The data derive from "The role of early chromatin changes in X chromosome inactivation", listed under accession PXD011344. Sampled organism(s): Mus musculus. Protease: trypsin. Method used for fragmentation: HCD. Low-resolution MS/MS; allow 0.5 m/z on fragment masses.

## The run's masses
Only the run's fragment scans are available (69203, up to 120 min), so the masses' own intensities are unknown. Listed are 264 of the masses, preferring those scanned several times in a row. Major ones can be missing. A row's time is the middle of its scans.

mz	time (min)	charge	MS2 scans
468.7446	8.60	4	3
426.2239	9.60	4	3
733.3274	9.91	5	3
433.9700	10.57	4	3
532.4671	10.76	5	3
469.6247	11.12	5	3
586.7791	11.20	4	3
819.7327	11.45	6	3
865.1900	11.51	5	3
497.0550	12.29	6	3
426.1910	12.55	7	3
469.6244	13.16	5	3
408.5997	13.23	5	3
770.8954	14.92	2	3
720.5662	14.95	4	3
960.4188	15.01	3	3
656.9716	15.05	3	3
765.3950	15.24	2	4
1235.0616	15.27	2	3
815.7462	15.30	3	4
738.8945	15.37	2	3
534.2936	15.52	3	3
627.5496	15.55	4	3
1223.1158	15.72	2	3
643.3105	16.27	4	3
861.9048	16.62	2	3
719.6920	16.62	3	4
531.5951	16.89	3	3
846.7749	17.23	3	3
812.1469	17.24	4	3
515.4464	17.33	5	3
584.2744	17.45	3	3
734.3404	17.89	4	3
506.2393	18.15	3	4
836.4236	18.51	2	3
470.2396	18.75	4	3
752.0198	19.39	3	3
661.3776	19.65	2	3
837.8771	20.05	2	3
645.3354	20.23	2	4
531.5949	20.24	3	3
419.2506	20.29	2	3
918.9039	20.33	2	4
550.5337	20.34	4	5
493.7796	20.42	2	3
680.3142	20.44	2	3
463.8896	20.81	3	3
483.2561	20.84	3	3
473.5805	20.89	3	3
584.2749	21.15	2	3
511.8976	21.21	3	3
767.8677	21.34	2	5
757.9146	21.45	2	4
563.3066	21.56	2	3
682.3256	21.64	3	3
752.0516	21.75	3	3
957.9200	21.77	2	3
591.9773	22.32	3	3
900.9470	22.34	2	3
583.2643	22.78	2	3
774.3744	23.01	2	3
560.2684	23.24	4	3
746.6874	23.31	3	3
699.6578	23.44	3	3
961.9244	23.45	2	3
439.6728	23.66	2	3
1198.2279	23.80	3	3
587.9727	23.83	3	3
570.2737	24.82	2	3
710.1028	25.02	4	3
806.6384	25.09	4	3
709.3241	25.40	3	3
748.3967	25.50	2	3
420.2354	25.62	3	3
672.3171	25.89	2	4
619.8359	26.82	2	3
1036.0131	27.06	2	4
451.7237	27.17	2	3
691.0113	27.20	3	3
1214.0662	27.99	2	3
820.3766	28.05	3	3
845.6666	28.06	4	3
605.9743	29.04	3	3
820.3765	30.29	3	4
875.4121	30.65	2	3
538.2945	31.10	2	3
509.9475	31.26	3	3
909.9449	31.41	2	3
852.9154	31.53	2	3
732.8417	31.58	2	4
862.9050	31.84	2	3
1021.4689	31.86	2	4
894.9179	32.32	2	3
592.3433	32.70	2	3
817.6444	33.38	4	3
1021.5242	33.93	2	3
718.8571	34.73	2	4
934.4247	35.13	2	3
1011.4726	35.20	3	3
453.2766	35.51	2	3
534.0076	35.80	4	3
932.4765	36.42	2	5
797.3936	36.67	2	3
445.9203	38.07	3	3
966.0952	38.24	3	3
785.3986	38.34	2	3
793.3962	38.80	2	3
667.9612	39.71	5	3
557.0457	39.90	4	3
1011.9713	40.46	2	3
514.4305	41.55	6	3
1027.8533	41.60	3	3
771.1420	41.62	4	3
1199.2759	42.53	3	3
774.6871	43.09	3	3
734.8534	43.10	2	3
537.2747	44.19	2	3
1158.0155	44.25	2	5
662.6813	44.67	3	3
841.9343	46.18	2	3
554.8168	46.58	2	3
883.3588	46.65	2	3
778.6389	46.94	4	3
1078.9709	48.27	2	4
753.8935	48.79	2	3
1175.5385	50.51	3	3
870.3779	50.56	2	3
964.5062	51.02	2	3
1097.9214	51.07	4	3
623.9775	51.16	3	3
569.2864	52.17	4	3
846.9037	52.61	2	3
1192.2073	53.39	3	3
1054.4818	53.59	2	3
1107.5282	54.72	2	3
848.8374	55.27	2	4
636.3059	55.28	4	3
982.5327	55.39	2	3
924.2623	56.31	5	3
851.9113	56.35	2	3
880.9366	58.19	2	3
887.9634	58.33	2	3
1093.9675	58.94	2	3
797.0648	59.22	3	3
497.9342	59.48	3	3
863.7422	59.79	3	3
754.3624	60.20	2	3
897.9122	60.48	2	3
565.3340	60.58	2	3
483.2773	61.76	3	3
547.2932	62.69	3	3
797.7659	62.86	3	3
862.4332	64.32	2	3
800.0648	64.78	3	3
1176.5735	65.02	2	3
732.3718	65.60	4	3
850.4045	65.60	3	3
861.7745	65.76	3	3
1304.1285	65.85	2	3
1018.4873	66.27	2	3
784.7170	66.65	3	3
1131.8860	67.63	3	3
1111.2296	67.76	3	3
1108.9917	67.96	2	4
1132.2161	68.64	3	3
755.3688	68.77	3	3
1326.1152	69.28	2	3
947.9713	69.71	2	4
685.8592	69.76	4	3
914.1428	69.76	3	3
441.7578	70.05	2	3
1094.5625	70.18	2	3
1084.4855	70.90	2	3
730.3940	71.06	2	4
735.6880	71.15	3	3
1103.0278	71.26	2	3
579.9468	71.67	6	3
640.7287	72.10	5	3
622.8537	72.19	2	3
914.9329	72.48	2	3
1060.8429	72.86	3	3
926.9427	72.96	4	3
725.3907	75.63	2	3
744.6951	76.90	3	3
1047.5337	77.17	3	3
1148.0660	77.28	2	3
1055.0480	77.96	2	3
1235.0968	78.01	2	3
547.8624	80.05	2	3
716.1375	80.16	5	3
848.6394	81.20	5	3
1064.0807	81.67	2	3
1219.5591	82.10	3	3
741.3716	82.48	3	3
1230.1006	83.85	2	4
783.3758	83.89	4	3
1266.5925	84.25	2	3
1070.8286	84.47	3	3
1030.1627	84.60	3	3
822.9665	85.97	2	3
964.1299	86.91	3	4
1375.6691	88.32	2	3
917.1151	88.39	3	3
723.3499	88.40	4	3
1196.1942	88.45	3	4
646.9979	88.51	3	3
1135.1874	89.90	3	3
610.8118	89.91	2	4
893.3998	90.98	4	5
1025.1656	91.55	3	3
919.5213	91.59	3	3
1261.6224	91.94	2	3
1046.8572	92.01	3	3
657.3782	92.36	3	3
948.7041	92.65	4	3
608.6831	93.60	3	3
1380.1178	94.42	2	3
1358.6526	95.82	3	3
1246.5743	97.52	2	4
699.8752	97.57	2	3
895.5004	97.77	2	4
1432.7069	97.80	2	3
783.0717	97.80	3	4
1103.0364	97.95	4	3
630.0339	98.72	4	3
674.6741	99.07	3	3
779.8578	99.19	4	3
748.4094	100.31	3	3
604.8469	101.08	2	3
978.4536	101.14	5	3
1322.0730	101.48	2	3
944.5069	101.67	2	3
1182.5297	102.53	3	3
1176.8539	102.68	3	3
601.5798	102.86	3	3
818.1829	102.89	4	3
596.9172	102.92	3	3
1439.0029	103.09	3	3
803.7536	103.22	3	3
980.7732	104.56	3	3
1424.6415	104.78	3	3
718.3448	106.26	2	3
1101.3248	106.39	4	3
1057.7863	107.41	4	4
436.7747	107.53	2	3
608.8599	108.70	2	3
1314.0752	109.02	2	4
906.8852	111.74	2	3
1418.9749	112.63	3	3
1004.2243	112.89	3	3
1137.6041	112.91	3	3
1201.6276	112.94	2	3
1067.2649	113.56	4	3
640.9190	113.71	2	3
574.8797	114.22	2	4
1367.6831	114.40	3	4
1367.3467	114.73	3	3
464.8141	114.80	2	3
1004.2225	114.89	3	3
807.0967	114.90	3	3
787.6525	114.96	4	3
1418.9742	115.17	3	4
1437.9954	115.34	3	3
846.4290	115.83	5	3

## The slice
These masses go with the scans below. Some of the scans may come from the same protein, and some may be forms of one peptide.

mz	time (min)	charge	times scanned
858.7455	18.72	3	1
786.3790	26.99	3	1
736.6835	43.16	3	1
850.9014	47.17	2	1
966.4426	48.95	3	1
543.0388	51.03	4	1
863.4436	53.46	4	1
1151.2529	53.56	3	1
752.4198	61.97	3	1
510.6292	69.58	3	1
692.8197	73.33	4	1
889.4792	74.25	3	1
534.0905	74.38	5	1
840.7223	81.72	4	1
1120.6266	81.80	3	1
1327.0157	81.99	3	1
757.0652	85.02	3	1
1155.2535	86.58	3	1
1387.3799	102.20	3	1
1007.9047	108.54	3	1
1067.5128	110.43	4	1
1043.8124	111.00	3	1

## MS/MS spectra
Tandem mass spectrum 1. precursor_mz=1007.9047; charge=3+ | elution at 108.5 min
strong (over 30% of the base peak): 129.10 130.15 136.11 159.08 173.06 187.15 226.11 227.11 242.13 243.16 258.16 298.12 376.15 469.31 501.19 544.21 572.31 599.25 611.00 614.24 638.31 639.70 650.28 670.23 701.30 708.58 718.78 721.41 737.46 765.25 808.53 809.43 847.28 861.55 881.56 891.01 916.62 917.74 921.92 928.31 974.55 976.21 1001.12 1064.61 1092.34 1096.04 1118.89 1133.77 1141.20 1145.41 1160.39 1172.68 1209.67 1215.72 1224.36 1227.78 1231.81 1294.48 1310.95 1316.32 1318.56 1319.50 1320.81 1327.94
Candidate: unknown

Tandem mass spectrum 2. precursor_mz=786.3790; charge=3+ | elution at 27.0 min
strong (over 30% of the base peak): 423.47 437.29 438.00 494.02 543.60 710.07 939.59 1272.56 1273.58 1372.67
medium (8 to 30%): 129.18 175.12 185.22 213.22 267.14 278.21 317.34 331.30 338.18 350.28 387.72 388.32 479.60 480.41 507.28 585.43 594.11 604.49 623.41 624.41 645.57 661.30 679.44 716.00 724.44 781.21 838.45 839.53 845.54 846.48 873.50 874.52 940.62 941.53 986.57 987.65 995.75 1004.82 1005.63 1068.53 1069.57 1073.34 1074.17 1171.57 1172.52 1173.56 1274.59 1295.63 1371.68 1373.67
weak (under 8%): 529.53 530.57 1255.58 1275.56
Candidate: VLHEAEGHIVTCETNTGEVYR
How sure: very strong, 99%
Also possible: -
Peak annotations: 175.12 y1, 338.18 y2, 437.29 y3, 623.41 y5, 724.44 y6, 838.45 y7, 939.59 y8, 1068.53 y9, 1171.57 y10, 1272.56 y11, 1371.68 y12, 1004.82 y18++, 1073.34 y19++, 716.00 y19+++, 213.22 b2, 350.28 b3, 679.44 b6, 873.50 b8, 986.57 b9, 494.02 b9++, 543.60 b10++, 594.11 b11++, 645.57 b12++, 710.07 b13++, 1255.58 y11-NH3, 661.30 b6-H2O, 185.22 a2, 624.41 y5 M+1, 839.53 y7 M+1, 1069.57 y9 M+1, 1172.52 y10 M+1

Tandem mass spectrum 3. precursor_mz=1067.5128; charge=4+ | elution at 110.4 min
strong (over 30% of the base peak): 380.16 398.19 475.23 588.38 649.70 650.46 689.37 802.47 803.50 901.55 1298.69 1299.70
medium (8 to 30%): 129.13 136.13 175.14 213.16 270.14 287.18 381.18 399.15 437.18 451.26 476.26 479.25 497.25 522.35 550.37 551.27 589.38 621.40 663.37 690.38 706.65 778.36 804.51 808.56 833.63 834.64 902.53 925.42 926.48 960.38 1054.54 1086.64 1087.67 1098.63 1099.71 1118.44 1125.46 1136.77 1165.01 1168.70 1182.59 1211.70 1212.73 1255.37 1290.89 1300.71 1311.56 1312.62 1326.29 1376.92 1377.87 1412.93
Candidate: LCYVALDFENEM[+15.9949]ATAASSSSLEKSYELPDGQVITIGNER
How sure: strong, 90%
Also possible: -
Peak annotations: 175.14 y1, 475.23 y4, 588.38 y5, 689.37 y6, 802.47 y7, 901.55 y8, 1086.64 y10, 1298.69 y12, 706.65 y13++, 1211.70 y22++, 1255.37 y23++, 1290.89 y24++, 1326.29 y25++, 1376.92 y26++, 380.16 b3, 479.25 b4, 550.37 b5, 663.37 b6, 778.36 b7, 925.42 b8, 1054.54 b9, 287.18 y2-NH3, 451.26 a4 or y8++, 136.13 imm Y, 381.18 b3 M+1, 476.26 y4 M+1, 551.27 b5 M+1, 589.38 y5 M+1, 690.38 y6 M+1, 803.50 y7 M+1, 902.53 y8 M+1, 926.48 b8 M+1, 1087.67 y10 M+1, 1299.70 y12 M+1

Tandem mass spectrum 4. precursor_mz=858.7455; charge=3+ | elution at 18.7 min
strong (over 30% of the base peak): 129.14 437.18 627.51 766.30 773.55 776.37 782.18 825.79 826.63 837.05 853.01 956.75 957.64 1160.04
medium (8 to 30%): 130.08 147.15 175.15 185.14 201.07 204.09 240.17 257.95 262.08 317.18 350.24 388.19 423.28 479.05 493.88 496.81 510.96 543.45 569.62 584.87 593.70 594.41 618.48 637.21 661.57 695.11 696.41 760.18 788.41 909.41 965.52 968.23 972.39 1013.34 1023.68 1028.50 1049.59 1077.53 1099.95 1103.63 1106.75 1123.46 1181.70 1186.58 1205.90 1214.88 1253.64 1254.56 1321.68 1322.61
Relative to scan 2, this peptide measures about 217.10 Da heavier. The peaks in common include scan 2's b3, b9++, b10++ and b11++. Moved by the same mass, divided by the ion's charge: scan 2's y19++ to 1181.70 (y21++ here), y19+++ to 788.41 (y21+++ here).
Candidate: VLHEAEGHIVTC[+31.9898]ETNTGEVYRGK
How sure: strong, 90%
Also possible: -
Peak annotations: 147.15 y1, 204.09 y2, 909.41 y8, 1023.68 y9, 1253.64 y11, 627.51 y11++, 695.11 y12++, 1013.34 y18++, 1181.70 y21++, 788.41 y21+++, 825.79 y22+++, 350.24 b3, 240.17 b4++, 437.18 b8++, 493.88 b9++, 543.45 b10++, 1186.58 b11, 593.70 b11++, 1321.68 b12, 661.57 b12++, 776.37 b14++, 1214.88 b22++, 129.14 y1-H2O, 618.48 y11-H2O++, 584.87 b11-H2O++, 185.14 a2, 853.01 parent-H2O+++, 1254.56 y11 M+1, 1322.61 b12 M+1

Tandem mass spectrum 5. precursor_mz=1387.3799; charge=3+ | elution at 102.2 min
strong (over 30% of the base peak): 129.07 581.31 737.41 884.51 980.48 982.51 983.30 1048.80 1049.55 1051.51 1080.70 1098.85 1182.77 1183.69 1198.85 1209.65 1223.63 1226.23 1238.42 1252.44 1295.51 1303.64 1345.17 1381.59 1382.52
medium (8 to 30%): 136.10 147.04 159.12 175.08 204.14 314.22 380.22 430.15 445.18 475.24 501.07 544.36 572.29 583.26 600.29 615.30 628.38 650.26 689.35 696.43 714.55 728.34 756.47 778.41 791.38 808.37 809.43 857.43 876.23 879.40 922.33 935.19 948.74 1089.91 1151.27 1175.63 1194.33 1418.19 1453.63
Candidate: LYSVHQEGNKNVGLDIEAEVPAVKDMLEASILDTYLGK via the M+1 peak
How sure: moderate, 70%
Also possible: LYSVHQEGNKN[+0.9840]VGLDIEAEVPAVKDMLEASILDTYLGK (very weak, 10%); LYSVHQEGN[+0.9840]KNVGLDIEAEVPAVKDMLEASILDTYLGK (very weak, 5%)
Peak annotations, taking the likeliest candidate: 147.04 y1, 204.14 y2, 159.12 y3++, 581.31 y5, 696.43 y6, 809.43 y7, 922.33 y8, 1080.70 y10, 1209.65 y11, 1453.63 y13, 982.51 y18++, 600.29 b5, 728.34 b6, 857.43 b7, 884.51 b16++, 1048.80 b19++, 1098.85 b20++, 1182.77 b22++, 129.07 y1-H2O, 791.38 y7-H2O, 445.18 b4-H2O, 572.29 a5, 136.10 imm Y

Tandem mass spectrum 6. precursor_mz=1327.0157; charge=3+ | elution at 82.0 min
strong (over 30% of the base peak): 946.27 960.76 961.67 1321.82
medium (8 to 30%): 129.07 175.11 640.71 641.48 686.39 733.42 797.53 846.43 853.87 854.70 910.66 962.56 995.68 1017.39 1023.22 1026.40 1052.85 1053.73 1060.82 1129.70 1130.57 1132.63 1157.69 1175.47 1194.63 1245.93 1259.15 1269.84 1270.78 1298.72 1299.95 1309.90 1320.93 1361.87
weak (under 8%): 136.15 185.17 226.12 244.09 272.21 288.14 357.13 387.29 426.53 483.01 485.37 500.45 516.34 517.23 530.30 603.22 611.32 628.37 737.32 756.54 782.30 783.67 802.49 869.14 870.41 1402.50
Candidate: SSAVEHDGRIQIGDQIIAVDGTNLQGFTNQQAVEVLR
How sure: strong, 90%
Also possible: -
Peak annotations: 288.14 y2, 387.29 y3, 516.34 y4, 686.39 y6, 1157.69 y10, 1361.87 y12, 611.32 b6, 783.67 b8, 733.42 b14++, 910.66 b17++, 946.27 b18++, 1245.93 b24++, 1309.90 b25++, 175.11 b2 or y1, 797.53 b15++ or y7-NH3, 995.68 y18++ or b19++, 1052.85 b10 or b20++

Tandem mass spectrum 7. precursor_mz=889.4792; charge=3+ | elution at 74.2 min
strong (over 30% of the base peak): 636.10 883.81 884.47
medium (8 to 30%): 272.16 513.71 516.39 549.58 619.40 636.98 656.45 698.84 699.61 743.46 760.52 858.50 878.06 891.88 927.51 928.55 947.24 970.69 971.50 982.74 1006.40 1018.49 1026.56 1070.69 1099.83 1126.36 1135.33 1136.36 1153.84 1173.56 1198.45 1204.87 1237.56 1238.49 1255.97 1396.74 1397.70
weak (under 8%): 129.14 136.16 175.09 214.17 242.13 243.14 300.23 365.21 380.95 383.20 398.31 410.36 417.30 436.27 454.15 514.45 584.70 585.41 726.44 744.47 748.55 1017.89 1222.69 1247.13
Candidate: LQREEAAEVAALDVANIISSTGRPR
How sure: very strong, 99%
Also possible: -
Peak annotations: 175.09 y1, 272.16 y2, 760.52 y7, 380.95 y7++, 636.10 y12++, 970.69 y19++, 1006.40 y20++, 1070.69 y21++, 1135.33 y22++, 242.13 b2, 398.31 b3, 656.45 b5, 927.51 b8, 1026.56 b9, 513.71 b9++, 549.58 b10++, 584.70 b11++, 1396.74 b13, 698.84 b13++, 748.55 b14++, 1198.45 b23++, 410.36 y3-H2O, 743.46 y7-NH3, 1126.36 y22-H2O++, 214.17 a2, 883.81 parent-H2O+++, 744.47 y7-NH3 M+1, 928.55 b8 M+1, 1397.70 b13 M+1

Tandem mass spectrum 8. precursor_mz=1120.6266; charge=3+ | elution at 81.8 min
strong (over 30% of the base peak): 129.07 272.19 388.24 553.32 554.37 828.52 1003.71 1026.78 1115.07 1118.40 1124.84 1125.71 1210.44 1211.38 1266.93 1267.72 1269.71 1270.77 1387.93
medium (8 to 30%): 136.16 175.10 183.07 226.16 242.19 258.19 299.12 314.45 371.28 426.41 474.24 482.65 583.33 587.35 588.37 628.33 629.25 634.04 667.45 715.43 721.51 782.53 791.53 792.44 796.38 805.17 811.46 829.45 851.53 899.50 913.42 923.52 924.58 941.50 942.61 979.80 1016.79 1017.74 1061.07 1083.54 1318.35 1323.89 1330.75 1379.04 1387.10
Candidate: LKETDQILAINGQVLDQTITHQQAISILQK
How sure: strong, 90%
Also possible: -
Peak annotations: 388.24 y3, 588.37 y5, 583.33 y10++, 634.04 y11++, 805.17 y14++, 1061.07 y19++, 1118.40 y20++, 1210.44 y22++, 1266.93 y23++, 242.19 b2, 371.28 b3, 587.35 b5, 715.43 b6, 828.52 b7, 941.50 b8, 1125.71 b10, 129.07 y1-H2O, 258.19 y2-NH3, 811.46 b7-NH3, 923.52 b8-H2O, 1387.10 b25++ or y25++, 829.45 b7 M+1, 942.61 b8 M+1

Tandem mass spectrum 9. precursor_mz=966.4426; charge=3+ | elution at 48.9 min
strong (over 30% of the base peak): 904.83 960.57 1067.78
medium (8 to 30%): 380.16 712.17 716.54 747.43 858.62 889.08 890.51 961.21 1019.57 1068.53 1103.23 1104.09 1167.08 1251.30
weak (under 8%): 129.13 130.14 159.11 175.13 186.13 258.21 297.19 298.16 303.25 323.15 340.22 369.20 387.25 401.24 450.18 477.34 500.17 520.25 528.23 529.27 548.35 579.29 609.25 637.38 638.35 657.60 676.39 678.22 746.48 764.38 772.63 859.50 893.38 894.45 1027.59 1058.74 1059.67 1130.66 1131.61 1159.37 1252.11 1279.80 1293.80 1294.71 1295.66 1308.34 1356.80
Candidate: QGPGGPAQAPPYPGMNRTDDMMVPEQR
How sure: very strong, 99%
Also possible: -
Peak annotations: 175.13 y1, 303.25 y2, 529.27 y4, 890.51 y7, 889.08 y15++, 1067.78 y18++, 712.17 y18+++, 1103.23 y19++, 1167.08 y20++, 1251.30 y22++, 1279.80 y23++, 1308.34 y24++, 1356.80 y25++, 904.83 y25+++, 186.13 b2, 340.22 b4, 764.38 b9, 323.15 b4-NH3, 676.39 b8-NH3, 747.43 b9-NH3, 380.16 b5-NH3 or y6++, 960.57 parent-H2O+++

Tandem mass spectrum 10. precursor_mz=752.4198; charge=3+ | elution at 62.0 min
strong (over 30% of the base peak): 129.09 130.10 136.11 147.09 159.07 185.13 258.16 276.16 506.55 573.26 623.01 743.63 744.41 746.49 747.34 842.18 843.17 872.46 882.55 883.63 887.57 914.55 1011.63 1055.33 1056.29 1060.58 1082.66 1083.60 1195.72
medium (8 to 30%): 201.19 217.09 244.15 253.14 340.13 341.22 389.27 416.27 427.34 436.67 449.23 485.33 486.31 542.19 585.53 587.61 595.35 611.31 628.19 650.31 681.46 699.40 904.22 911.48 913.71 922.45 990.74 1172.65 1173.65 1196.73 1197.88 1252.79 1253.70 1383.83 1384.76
Candidate: LSVLRAELEALGMKGNPSLEK
How sure: very strong, 99%
Also possible: -
Peak annotations: 147.09 y1, 276.16 y2, 389.27 y3, 573.26 y5, 744.41 y7, 872.46 y8, 436.67 y8++, 1060.58 y10, 1173.65 y11, 587.61 y11++, 623.01 y12++, 922.45 y17++, 201.19 b2, 882.55 b8, 1011.63 b9, 506.55 b9++, 1082.66 b10, 542.19 b10++, 1195.72 b11, 1252.79 b12, 1383.83 b13, 842.18 b16++, 990.74 b19++, 1055.33 b20++, 129.09 y1-H2O, 746.49 parent-H2O+++, 1083.60 b10 M+1, 1196.73 b11 M+1, 1384.76 b13 M+1

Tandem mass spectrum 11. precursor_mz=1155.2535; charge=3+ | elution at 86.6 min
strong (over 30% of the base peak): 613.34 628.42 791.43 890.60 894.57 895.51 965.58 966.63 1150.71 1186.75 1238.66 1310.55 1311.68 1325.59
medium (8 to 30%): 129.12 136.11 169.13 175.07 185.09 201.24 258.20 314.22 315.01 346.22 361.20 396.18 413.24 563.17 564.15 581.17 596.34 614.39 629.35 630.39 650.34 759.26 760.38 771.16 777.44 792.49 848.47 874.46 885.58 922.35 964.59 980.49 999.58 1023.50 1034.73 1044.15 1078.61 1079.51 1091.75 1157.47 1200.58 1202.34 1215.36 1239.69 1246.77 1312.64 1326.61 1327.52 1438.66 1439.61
Candidate: YECANPVAWPHSQLPSSLSTSELAPALPAVAQK via the M+1 peak
How sure: strong, 90%
Also possible: -
Peak annotations: 346.22 y3, 613.34 y6, 894.57 y9, 965.58 y10, 1078.61 y11, 885.58 y18++, 1215.36 y24++, 999.58 y29+++, 1023.50 y30+++, 396.18 b3, 581.17 b5, 848.47 b8, 1034.73 b19++, 129.12 y1-H2O, 596.34 y6-NH3, 563.17 b5-H2O, 759.26 b7-H2O, 760.38 b7-NH3, 136.11 imm Y, 614.39 y6 M+1, 895.51 y9 M+1

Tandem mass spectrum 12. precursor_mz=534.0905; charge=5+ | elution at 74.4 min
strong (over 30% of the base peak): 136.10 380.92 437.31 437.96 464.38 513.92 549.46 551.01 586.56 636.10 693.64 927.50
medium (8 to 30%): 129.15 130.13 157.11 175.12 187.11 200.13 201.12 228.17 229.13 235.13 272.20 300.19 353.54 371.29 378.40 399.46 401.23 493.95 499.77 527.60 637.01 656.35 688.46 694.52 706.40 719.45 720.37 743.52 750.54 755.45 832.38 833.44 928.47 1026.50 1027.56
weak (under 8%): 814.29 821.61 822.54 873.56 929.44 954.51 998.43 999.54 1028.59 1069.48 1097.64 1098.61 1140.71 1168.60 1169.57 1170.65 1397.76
The same neutral mass as scan 7, at another charge and at about the same time. Shared peaks include that scan's b8, b9, b9++, b10++, y1, y2, y7++ and y12++.
Candidate: LQREEAAEVAALDVANIISSTGRPR
How sure: very strong, 99%
Also possible: -
Peak annotations: 175.12 y1, 272.20 y2, 586.56 y5, 380.92 y7++, 873.56 y8, 437.31 y8++, 493.95 y9++, 551.01 y10++, 636.10 y12++, 693.64 y13++, 200.13 b3++, 527.60 b4, 656.35 b5, 927.50 b8, 464.38 b8++, 1026.50 b9, 513.92 b9++, 1097.64 b10, 549.46 b10++, 1168.60 b11, 954.51 b18++, 743.52 y7-NH3, 928.47 b8 M+1, 1027.56 b9 M+1, 1098.61 b10 M+1

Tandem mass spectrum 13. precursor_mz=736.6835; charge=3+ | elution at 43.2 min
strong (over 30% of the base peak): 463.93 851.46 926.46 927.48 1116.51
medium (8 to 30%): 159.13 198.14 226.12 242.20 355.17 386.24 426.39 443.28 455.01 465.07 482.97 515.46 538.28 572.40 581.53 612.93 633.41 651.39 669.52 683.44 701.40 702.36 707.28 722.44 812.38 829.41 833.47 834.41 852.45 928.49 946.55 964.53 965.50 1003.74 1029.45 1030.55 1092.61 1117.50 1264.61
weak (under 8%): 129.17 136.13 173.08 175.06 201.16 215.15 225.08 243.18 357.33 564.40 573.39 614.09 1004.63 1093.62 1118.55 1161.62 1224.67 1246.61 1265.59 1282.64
Candidate: ELAHSLAELQSCPQEEGPGGR
How sure: very strong, 99%
Also possible: -
Peak annotations: 175.06 y1, 386.24 y4, 443.28 y5, 572.40 y6, 701.40 y7, 829.41 y8, 926.46 y9, 463.93 y9++, 1029.45 y10, 515.46 y10++, 1116.51 y11, 243.18 b2, 538.28 b5, 651.39 b6, 722.44 b7, 851.46 b8, 426.39 b8++, 964.53 b9, 482.97 b9++, 1092.61 b10, 1282.64 b12, 812.38 y8-NH3, 225.08 b2-H2O, 833.47 b8-H2O, 946.55 b9-H2O, 1161.62 b11-H2O, 581.53 b11-H2O++, 1264.61 b12-H2O, 226.12 b4++ or b2-NH3, 573.39 y6 M+1, 702.36 y7 M+1, 834.41 b8-H2O M+1, 852.45 b8 M+1, 927.48 y9 M+1, 965.50 b9 M+1, 1030.55 y10 M+1, 1093.62 b10 M+1, 1117.50 y11 M+1

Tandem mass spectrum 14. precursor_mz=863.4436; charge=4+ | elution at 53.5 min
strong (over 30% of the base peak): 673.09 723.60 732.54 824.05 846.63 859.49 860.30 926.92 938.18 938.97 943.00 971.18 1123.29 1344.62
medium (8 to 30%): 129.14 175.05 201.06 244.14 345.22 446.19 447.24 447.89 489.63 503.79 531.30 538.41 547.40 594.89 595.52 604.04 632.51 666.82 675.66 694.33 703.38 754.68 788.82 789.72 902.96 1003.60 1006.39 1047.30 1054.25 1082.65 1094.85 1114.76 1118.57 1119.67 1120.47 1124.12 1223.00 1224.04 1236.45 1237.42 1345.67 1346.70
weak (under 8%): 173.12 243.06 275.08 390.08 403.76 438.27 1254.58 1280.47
Candidate: KRPSAEHSLSIGSLLDISNTPESSIHYGETPK
How sure: very strong, 99%
Also possible: -
Peak annotations: 244.14 y2, 345.22 y3, 173.12 y3++, 531.30 y5, 694.33 y6, 1118.57 y10, 1344.62 y12, 673.09 y12++, 723.60 y13++, 824.05 y15++, 938.18 y17++, 1094.85 y20++, 1123.29 y21++, 1223.00 y23++, 971.18 y27+++, 403.76 b7++, 447.24 b8++, 1006.39 b9, 503.79 b9++, 547.40 b10++, 604.04 b11++, 632.51 b12++, 732.54 b14++, 846.63 b16++, 902.96 b17++, 1003.60 b19++, 1054.25 b20++, 703.38 b20+++, 1254.58 b24++, 129.14 y1-H2O, 438.27 b8-H2O++, 1345.67 y12 M+1

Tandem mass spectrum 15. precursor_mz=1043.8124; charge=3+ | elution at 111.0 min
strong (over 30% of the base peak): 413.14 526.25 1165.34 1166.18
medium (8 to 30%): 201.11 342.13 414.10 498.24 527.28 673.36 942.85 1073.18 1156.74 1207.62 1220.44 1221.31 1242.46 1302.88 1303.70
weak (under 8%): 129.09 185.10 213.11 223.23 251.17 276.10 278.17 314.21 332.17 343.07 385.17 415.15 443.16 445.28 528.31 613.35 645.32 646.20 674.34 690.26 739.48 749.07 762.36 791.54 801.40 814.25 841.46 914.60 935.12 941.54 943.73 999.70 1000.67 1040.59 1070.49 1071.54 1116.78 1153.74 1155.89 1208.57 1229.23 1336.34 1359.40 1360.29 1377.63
Candidate: CPETLFQPS[-18.0106]FIGM[+15.9949]ESAGIHETTYNSIMK
How sure: very weak, 20%
Also possible: CPE[-18.0106]TLFQPSFIGM[+15.9949]ESAGIHETTYNSIMK (very weak, 5%); CPET[-18.0106]LFQPSFIGM[+15.9949]ESAGIHETTYNSIMK (very weak, 5%)
Localization is not certain.
Peak annotations, taking the likeliest candidate: 278.17 y2, 914.60 y16++, 942.85 y17++, 999.70 y18++, 1073.18 y19++, 1220.44 y22++, 201.11 b2, 1302.88 b12, 129.09 y1-H2O, 413.14 b4-H2O, 526.25 b5-H2O, 673.36 b6-H2O, 801.40 b7-H2O, 414.10 b4-H2O M+1, 527.28 b5-H2O M+1, 674.34 b6-H2O M+1, 1303.70 b12 M+1

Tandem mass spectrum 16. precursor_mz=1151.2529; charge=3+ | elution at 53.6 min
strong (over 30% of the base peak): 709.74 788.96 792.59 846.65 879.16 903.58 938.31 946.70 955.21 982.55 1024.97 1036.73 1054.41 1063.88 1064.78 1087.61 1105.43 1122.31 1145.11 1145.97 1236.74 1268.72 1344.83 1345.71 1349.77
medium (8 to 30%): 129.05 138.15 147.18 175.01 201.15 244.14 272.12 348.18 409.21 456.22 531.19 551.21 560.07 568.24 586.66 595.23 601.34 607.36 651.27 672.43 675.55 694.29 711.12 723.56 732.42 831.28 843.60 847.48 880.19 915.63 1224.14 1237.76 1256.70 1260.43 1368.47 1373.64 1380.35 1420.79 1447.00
Candidate: KRPSAEHSLSIGSLLDISNTPESSIHYGETPK via the M+1 peak
How sure: very weak, 30%
Also possible: KRPSAEHSLSIGSLLDISN[+0.9840]TPESSIHYGETPK (very weak, 10%)
Peak annotations, taking the likeliest candidate: 147.18 y1, 244.14 y2, 531.19 y5, 694.29 y6, 831.28 y7, 560.07 y10++, 1344.83 y12, 938.31 y17++, 732.42 b14++, 788.96 b15++, 846.65 b16++, 946.70 b18++, 1054.41 b20++, 129.05 y1-H2O, 456.22 y4-H2O, 651.27 b6-H2O, 723.56 y13++ or b14-H2O++, 1145.11 parent-H2O+++

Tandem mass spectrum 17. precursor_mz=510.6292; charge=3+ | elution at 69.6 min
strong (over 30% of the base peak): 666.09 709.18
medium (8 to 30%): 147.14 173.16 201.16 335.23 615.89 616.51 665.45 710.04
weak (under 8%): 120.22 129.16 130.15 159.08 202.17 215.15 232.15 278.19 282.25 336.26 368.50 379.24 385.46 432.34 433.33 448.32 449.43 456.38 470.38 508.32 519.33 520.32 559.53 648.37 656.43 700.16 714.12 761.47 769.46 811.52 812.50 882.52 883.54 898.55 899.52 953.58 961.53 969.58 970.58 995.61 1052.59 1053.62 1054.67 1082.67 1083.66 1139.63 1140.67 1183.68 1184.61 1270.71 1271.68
Compared with scan 10, the neutral mass is about 725.37 Da lighter. Shared peaks include scan 10's b2, b8, b10 and y1. Moved by the same mass, divided by the ion's charge: that scan's y10 to 335.23 (y3 here), y11 to 448.32 (y4 here), y17++ to 559.53 (y10++ here).
Candidate: LSVLRAELEALGMK
How sure: very strong, 99%
Also possible: -
Peak annotations: 147.14 y1, 278.19 y2, 335.23 y3, 448.32 y4, 519.33 y5, 648.37 y6, 761.47 y7, 961.53 y9, 559.53 y10++, 615.89 y11++, 665.45 y12++, 709.18 y13++, 201.16 b2, 769.46 b7, 882.52 b8, 1082.67 b10, 129.16 y1-H2O, 656.43 y12-H2O++, 173.16 a2, 520.32 y5 M+1, 883.54 b8 M+1, 1083.66 b10 M+1

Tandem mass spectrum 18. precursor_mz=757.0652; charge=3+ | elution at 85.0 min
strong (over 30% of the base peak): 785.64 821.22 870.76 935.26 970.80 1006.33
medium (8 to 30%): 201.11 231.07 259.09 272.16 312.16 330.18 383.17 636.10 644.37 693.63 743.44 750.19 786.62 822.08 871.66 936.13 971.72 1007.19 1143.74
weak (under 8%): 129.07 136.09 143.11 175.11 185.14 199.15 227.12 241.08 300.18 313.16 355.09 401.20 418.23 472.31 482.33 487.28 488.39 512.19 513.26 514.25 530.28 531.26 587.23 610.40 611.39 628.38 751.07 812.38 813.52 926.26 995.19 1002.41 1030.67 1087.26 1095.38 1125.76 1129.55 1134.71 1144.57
Against scan 7, this peptide measures about 397.24 Da lighter. Shared peaks include scan 7's y1, y2, y12++, y19++ and y20++. Shifted by that mass: that scan's b5 to 259.09 (b2 here), b8 to 530.28 (b5 here).
Candidate: EEAAEVAALDVANIISSTGRPR
How sure: very strong, 99%
Also possible: -
Peak annotations: 175.11 y1, 272.16 y2, 636.10 y12++, 693.63 y13++, 750.19 y14++, 785.64 y15++, 821.22 y16++, 870.76 y17++, 935.26 y18++, 970.80 y19++, 1006.33 y20++, 259.09 b2, 330.18 b3, 401.20 b4, 201.11 b4++, 530.28 b5, 241.08 b2-H2O, 312.16 b3-H2O, 383.17 b4-H2O, 512.19 b5-H2O, 611.39 b6-H2O, 231.07 a2, 743.44 y7-NH3 or a8

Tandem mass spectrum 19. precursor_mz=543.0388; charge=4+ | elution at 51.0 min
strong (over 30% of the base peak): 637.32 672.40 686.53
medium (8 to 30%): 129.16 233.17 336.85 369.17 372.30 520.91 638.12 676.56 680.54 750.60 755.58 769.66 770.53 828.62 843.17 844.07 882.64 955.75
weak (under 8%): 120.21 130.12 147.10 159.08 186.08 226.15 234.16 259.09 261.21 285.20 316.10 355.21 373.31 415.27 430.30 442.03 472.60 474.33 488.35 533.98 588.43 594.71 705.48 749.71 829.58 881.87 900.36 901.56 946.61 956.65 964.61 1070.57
Candidate: QELICKWIDPEQLSNPKK
How sure: strong, 95%
Also possible: -
Peak annotations: 147.10 y1, 372.30 y3, 686.53 y6, 520.91 y9++, 901.56 b7, 129.16 y1-H2O, 355.21 y3-NH3, 159.08 imm W, 373.31 y3 M+1

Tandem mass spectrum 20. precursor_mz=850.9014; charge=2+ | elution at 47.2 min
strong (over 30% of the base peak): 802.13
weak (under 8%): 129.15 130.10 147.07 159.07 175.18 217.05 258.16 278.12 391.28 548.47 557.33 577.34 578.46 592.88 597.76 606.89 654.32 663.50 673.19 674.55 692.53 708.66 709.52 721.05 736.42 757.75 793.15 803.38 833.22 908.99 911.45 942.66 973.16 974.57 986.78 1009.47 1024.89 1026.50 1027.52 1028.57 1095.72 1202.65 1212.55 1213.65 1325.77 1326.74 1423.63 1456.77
Candidate: VGSFNCLFFFFNMK
How sure: strong, 90%
Also possible: -
Peak annotations: 147.07 y1, 278.12 y2, 833.22 y6, 391.28 b4, 1423.63 b12

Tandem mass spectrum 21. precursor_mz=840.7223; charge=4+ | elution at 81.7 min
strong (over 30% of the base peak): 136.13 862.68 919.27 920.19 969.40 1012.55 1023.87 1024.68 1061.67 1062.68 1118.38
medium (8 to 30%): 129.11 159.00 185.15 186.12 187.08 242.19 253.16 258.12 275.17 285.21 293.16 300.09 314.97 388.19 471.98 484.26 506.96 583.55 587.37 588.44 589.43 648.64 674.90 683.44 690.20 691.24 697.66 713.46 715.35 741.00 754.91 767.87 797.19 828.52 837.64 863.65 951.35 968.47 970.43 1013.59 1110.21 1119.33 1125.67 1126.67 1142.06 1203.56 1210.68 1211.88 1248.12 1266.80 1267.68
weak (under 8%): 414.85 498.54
Same neutral mass as scan 8, in a different charge state and at about the same time. The peaks in common include scan 8's b5, b6, b7, b10, y3, y5, y10++ and y20++.
Candidate: LKETDQILAINGQVLDQTITHQQAISILQK
How sure: very strong, 99%
Also possible: -
Peak annotations: 275.17 y2, 388.19 y3, 588.44 y5, 583.55 y10++, 741.00 y13++, 862.68 y15++, 919.27 y16++, 968.47 y17++, 1118.38 y20++, 242.19 b2, 587.37 b5, 715.35 b6, 828.52 b7, 414.85 b7++, 1012.55 b9, 506.96 b9++, 1125.67 b10, 129.11 y1-H2O, 258.12 y2-NH3, 484.26 y4-NH3, 1266.80 y11 or y23++, 1013.59 b9 M+1, 1126.67 b10 M+1

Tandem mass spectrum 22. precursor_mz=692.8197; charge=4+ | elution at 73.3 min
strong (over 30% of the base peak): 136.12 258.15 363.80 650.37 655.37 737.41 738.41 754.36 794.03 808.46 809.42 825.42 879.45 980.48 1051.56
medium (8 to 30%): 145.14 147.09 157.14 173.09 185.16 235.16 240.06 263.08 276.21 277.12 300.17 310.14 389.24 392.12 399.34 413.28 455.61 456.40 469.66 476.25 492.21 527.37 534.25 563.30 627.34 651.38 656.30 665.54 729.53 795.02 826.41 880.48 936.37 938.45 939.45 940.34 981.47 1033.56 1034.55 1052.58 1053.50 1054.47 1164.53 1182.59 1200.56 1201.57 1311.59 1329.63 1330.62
Candidate: EKLC[+31.9898]YVALDFENEMATAASSSSLEK
How sure: moderate, 75%
Also possible: EKLCYVALDFENEM[+31.9898]ATAASSSSLEK (very weak, 5%)
Localization is not certain.
Peak annotations, taking the likeliest candidate: 147.09 y1, 276.21 y2, 389.24 y3, 476.25 y4, 563.30 y5, 650.37 y6, 737.41 y7, 808.46 y8, 879.45 y9, 980.48 y10, 1051.56 y11, 1182.59 y12, 258.15 b2, 534.25 b9++, 729.53 b12++, 794.03 b13++, 1033.56 y11-H2O, 1164.53 y12-H2O, 240.06 b2-H2O, 1311.59 y13 or b24++, 136.12 imm Y, 651.38 y6 M+1, 738.41 y7 M+1, 809.42 y8 M+1, 880.48 y9 M+1, 981.47 y10 M+1, 1052.58 y11 M+1

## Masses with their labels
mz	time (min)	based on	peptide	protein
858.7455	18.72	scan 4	VLHEAEGHIVTC[+31.9898]ETNTGEVYRGK	Snrpd3
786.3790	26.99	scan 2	VLHEAEGHIVTCETNTGEVYR	Snrpd3
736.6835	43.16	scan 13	ELAHSLAELQSCPQEEGPGGR	Smtn
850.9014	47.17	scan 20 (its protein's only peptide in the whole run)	VGSFNCLFFFFNMK	Mettl4 (rests on one peptide)
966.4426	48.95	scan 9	QGPGGPAQAPPYPGMNRTDDMMVPEQR	Arid1b
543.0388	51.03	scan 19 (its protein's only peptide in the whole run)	QELICKWIDPEQLSNPKK	Zic2 (rests on one peptide)
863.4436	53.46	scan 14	KRPSAEHSLSIGSLLDISNTPESSIHYGETPK	Ect2
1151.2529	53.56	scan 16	KRPSAEHSLSIGSLLDISNTPESSIHYGETPK via the M+1 peak (only a guess)	Ect2, if the peptide is right
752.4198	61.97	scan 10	LSVLRAELEALGMKGNPSLEK	Hirip3
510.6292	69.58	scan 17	LSVLRAELEALGMK	Hirip3
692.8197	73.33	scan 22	EKLC[+31.9898]YVALDFENEMATAASSSSLEK (uncertain)	Actc1 (or a close relative), if the peptide is right
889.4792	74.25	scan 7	LQREEAAEVAALDVANIISSTGRPR	Hirip3
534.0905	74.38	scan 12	LQREEAAEVAALDVANIISSTGRPR	Hirip3
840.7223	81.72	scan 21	LKETDQILAINGQVLDQTITHQQAISILQK	Mpdz
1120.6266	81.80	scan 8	LKETDQILAINGQVLDQTITHQQAISILQK	Mpdz
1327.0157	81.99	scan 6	SSAVEHDGRIQIGDQIIAVDGTNLQGFTNQQAVEVLR	Mpdz
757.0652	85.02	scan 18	EEAAEVAALDVANIISSTGRPR	Hirip3
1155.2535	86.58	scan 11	YECANPVAWPHSQLPSSLSTSELAPALPAVAQK via the M+1 peak	Mpdz
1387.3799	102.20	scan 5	LYSVHQEGNKNVGLDIEAEVPAVKDMLEASILDTYLGK via the M+1 peak (modification uncertain)	Cct8
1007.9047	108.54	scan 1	unknown	-
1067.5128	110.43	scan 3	LCYVALDFENEM[+15.9949]ATAASSSSLEKSYELPDGQVITIGNER	Actc1 (or a close relative)
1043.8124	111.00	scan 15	CPETLFQPS[-18.0106]FIGM[+15.9949]ESAGIHETTYNSIMK (only a guess)	Actc1 (or a close relative), if the peptide is right

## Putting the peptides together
- Scans 2 and 4: 2 peptides of Small nuclear ribonucleoprotein Sm D3 (Snrpd3, P62320). These scans cover residues 9-31 of its 126 residues.
- Scans 6, 8, 11 and 21: 3 peptides of Multiple PDZ domain protein (Mpdz, Q8VBX6). These scans cover residues 183-212, 414-450 and 936-968 of its 2055 residues.
- Scans 7, 10, 12, 17 and 18: 4 peptides of HIRA-interacting protein 3 (Hirip3, Q8BLH7). These scans cover residues 501-521 and 527-551 of its 601 residues.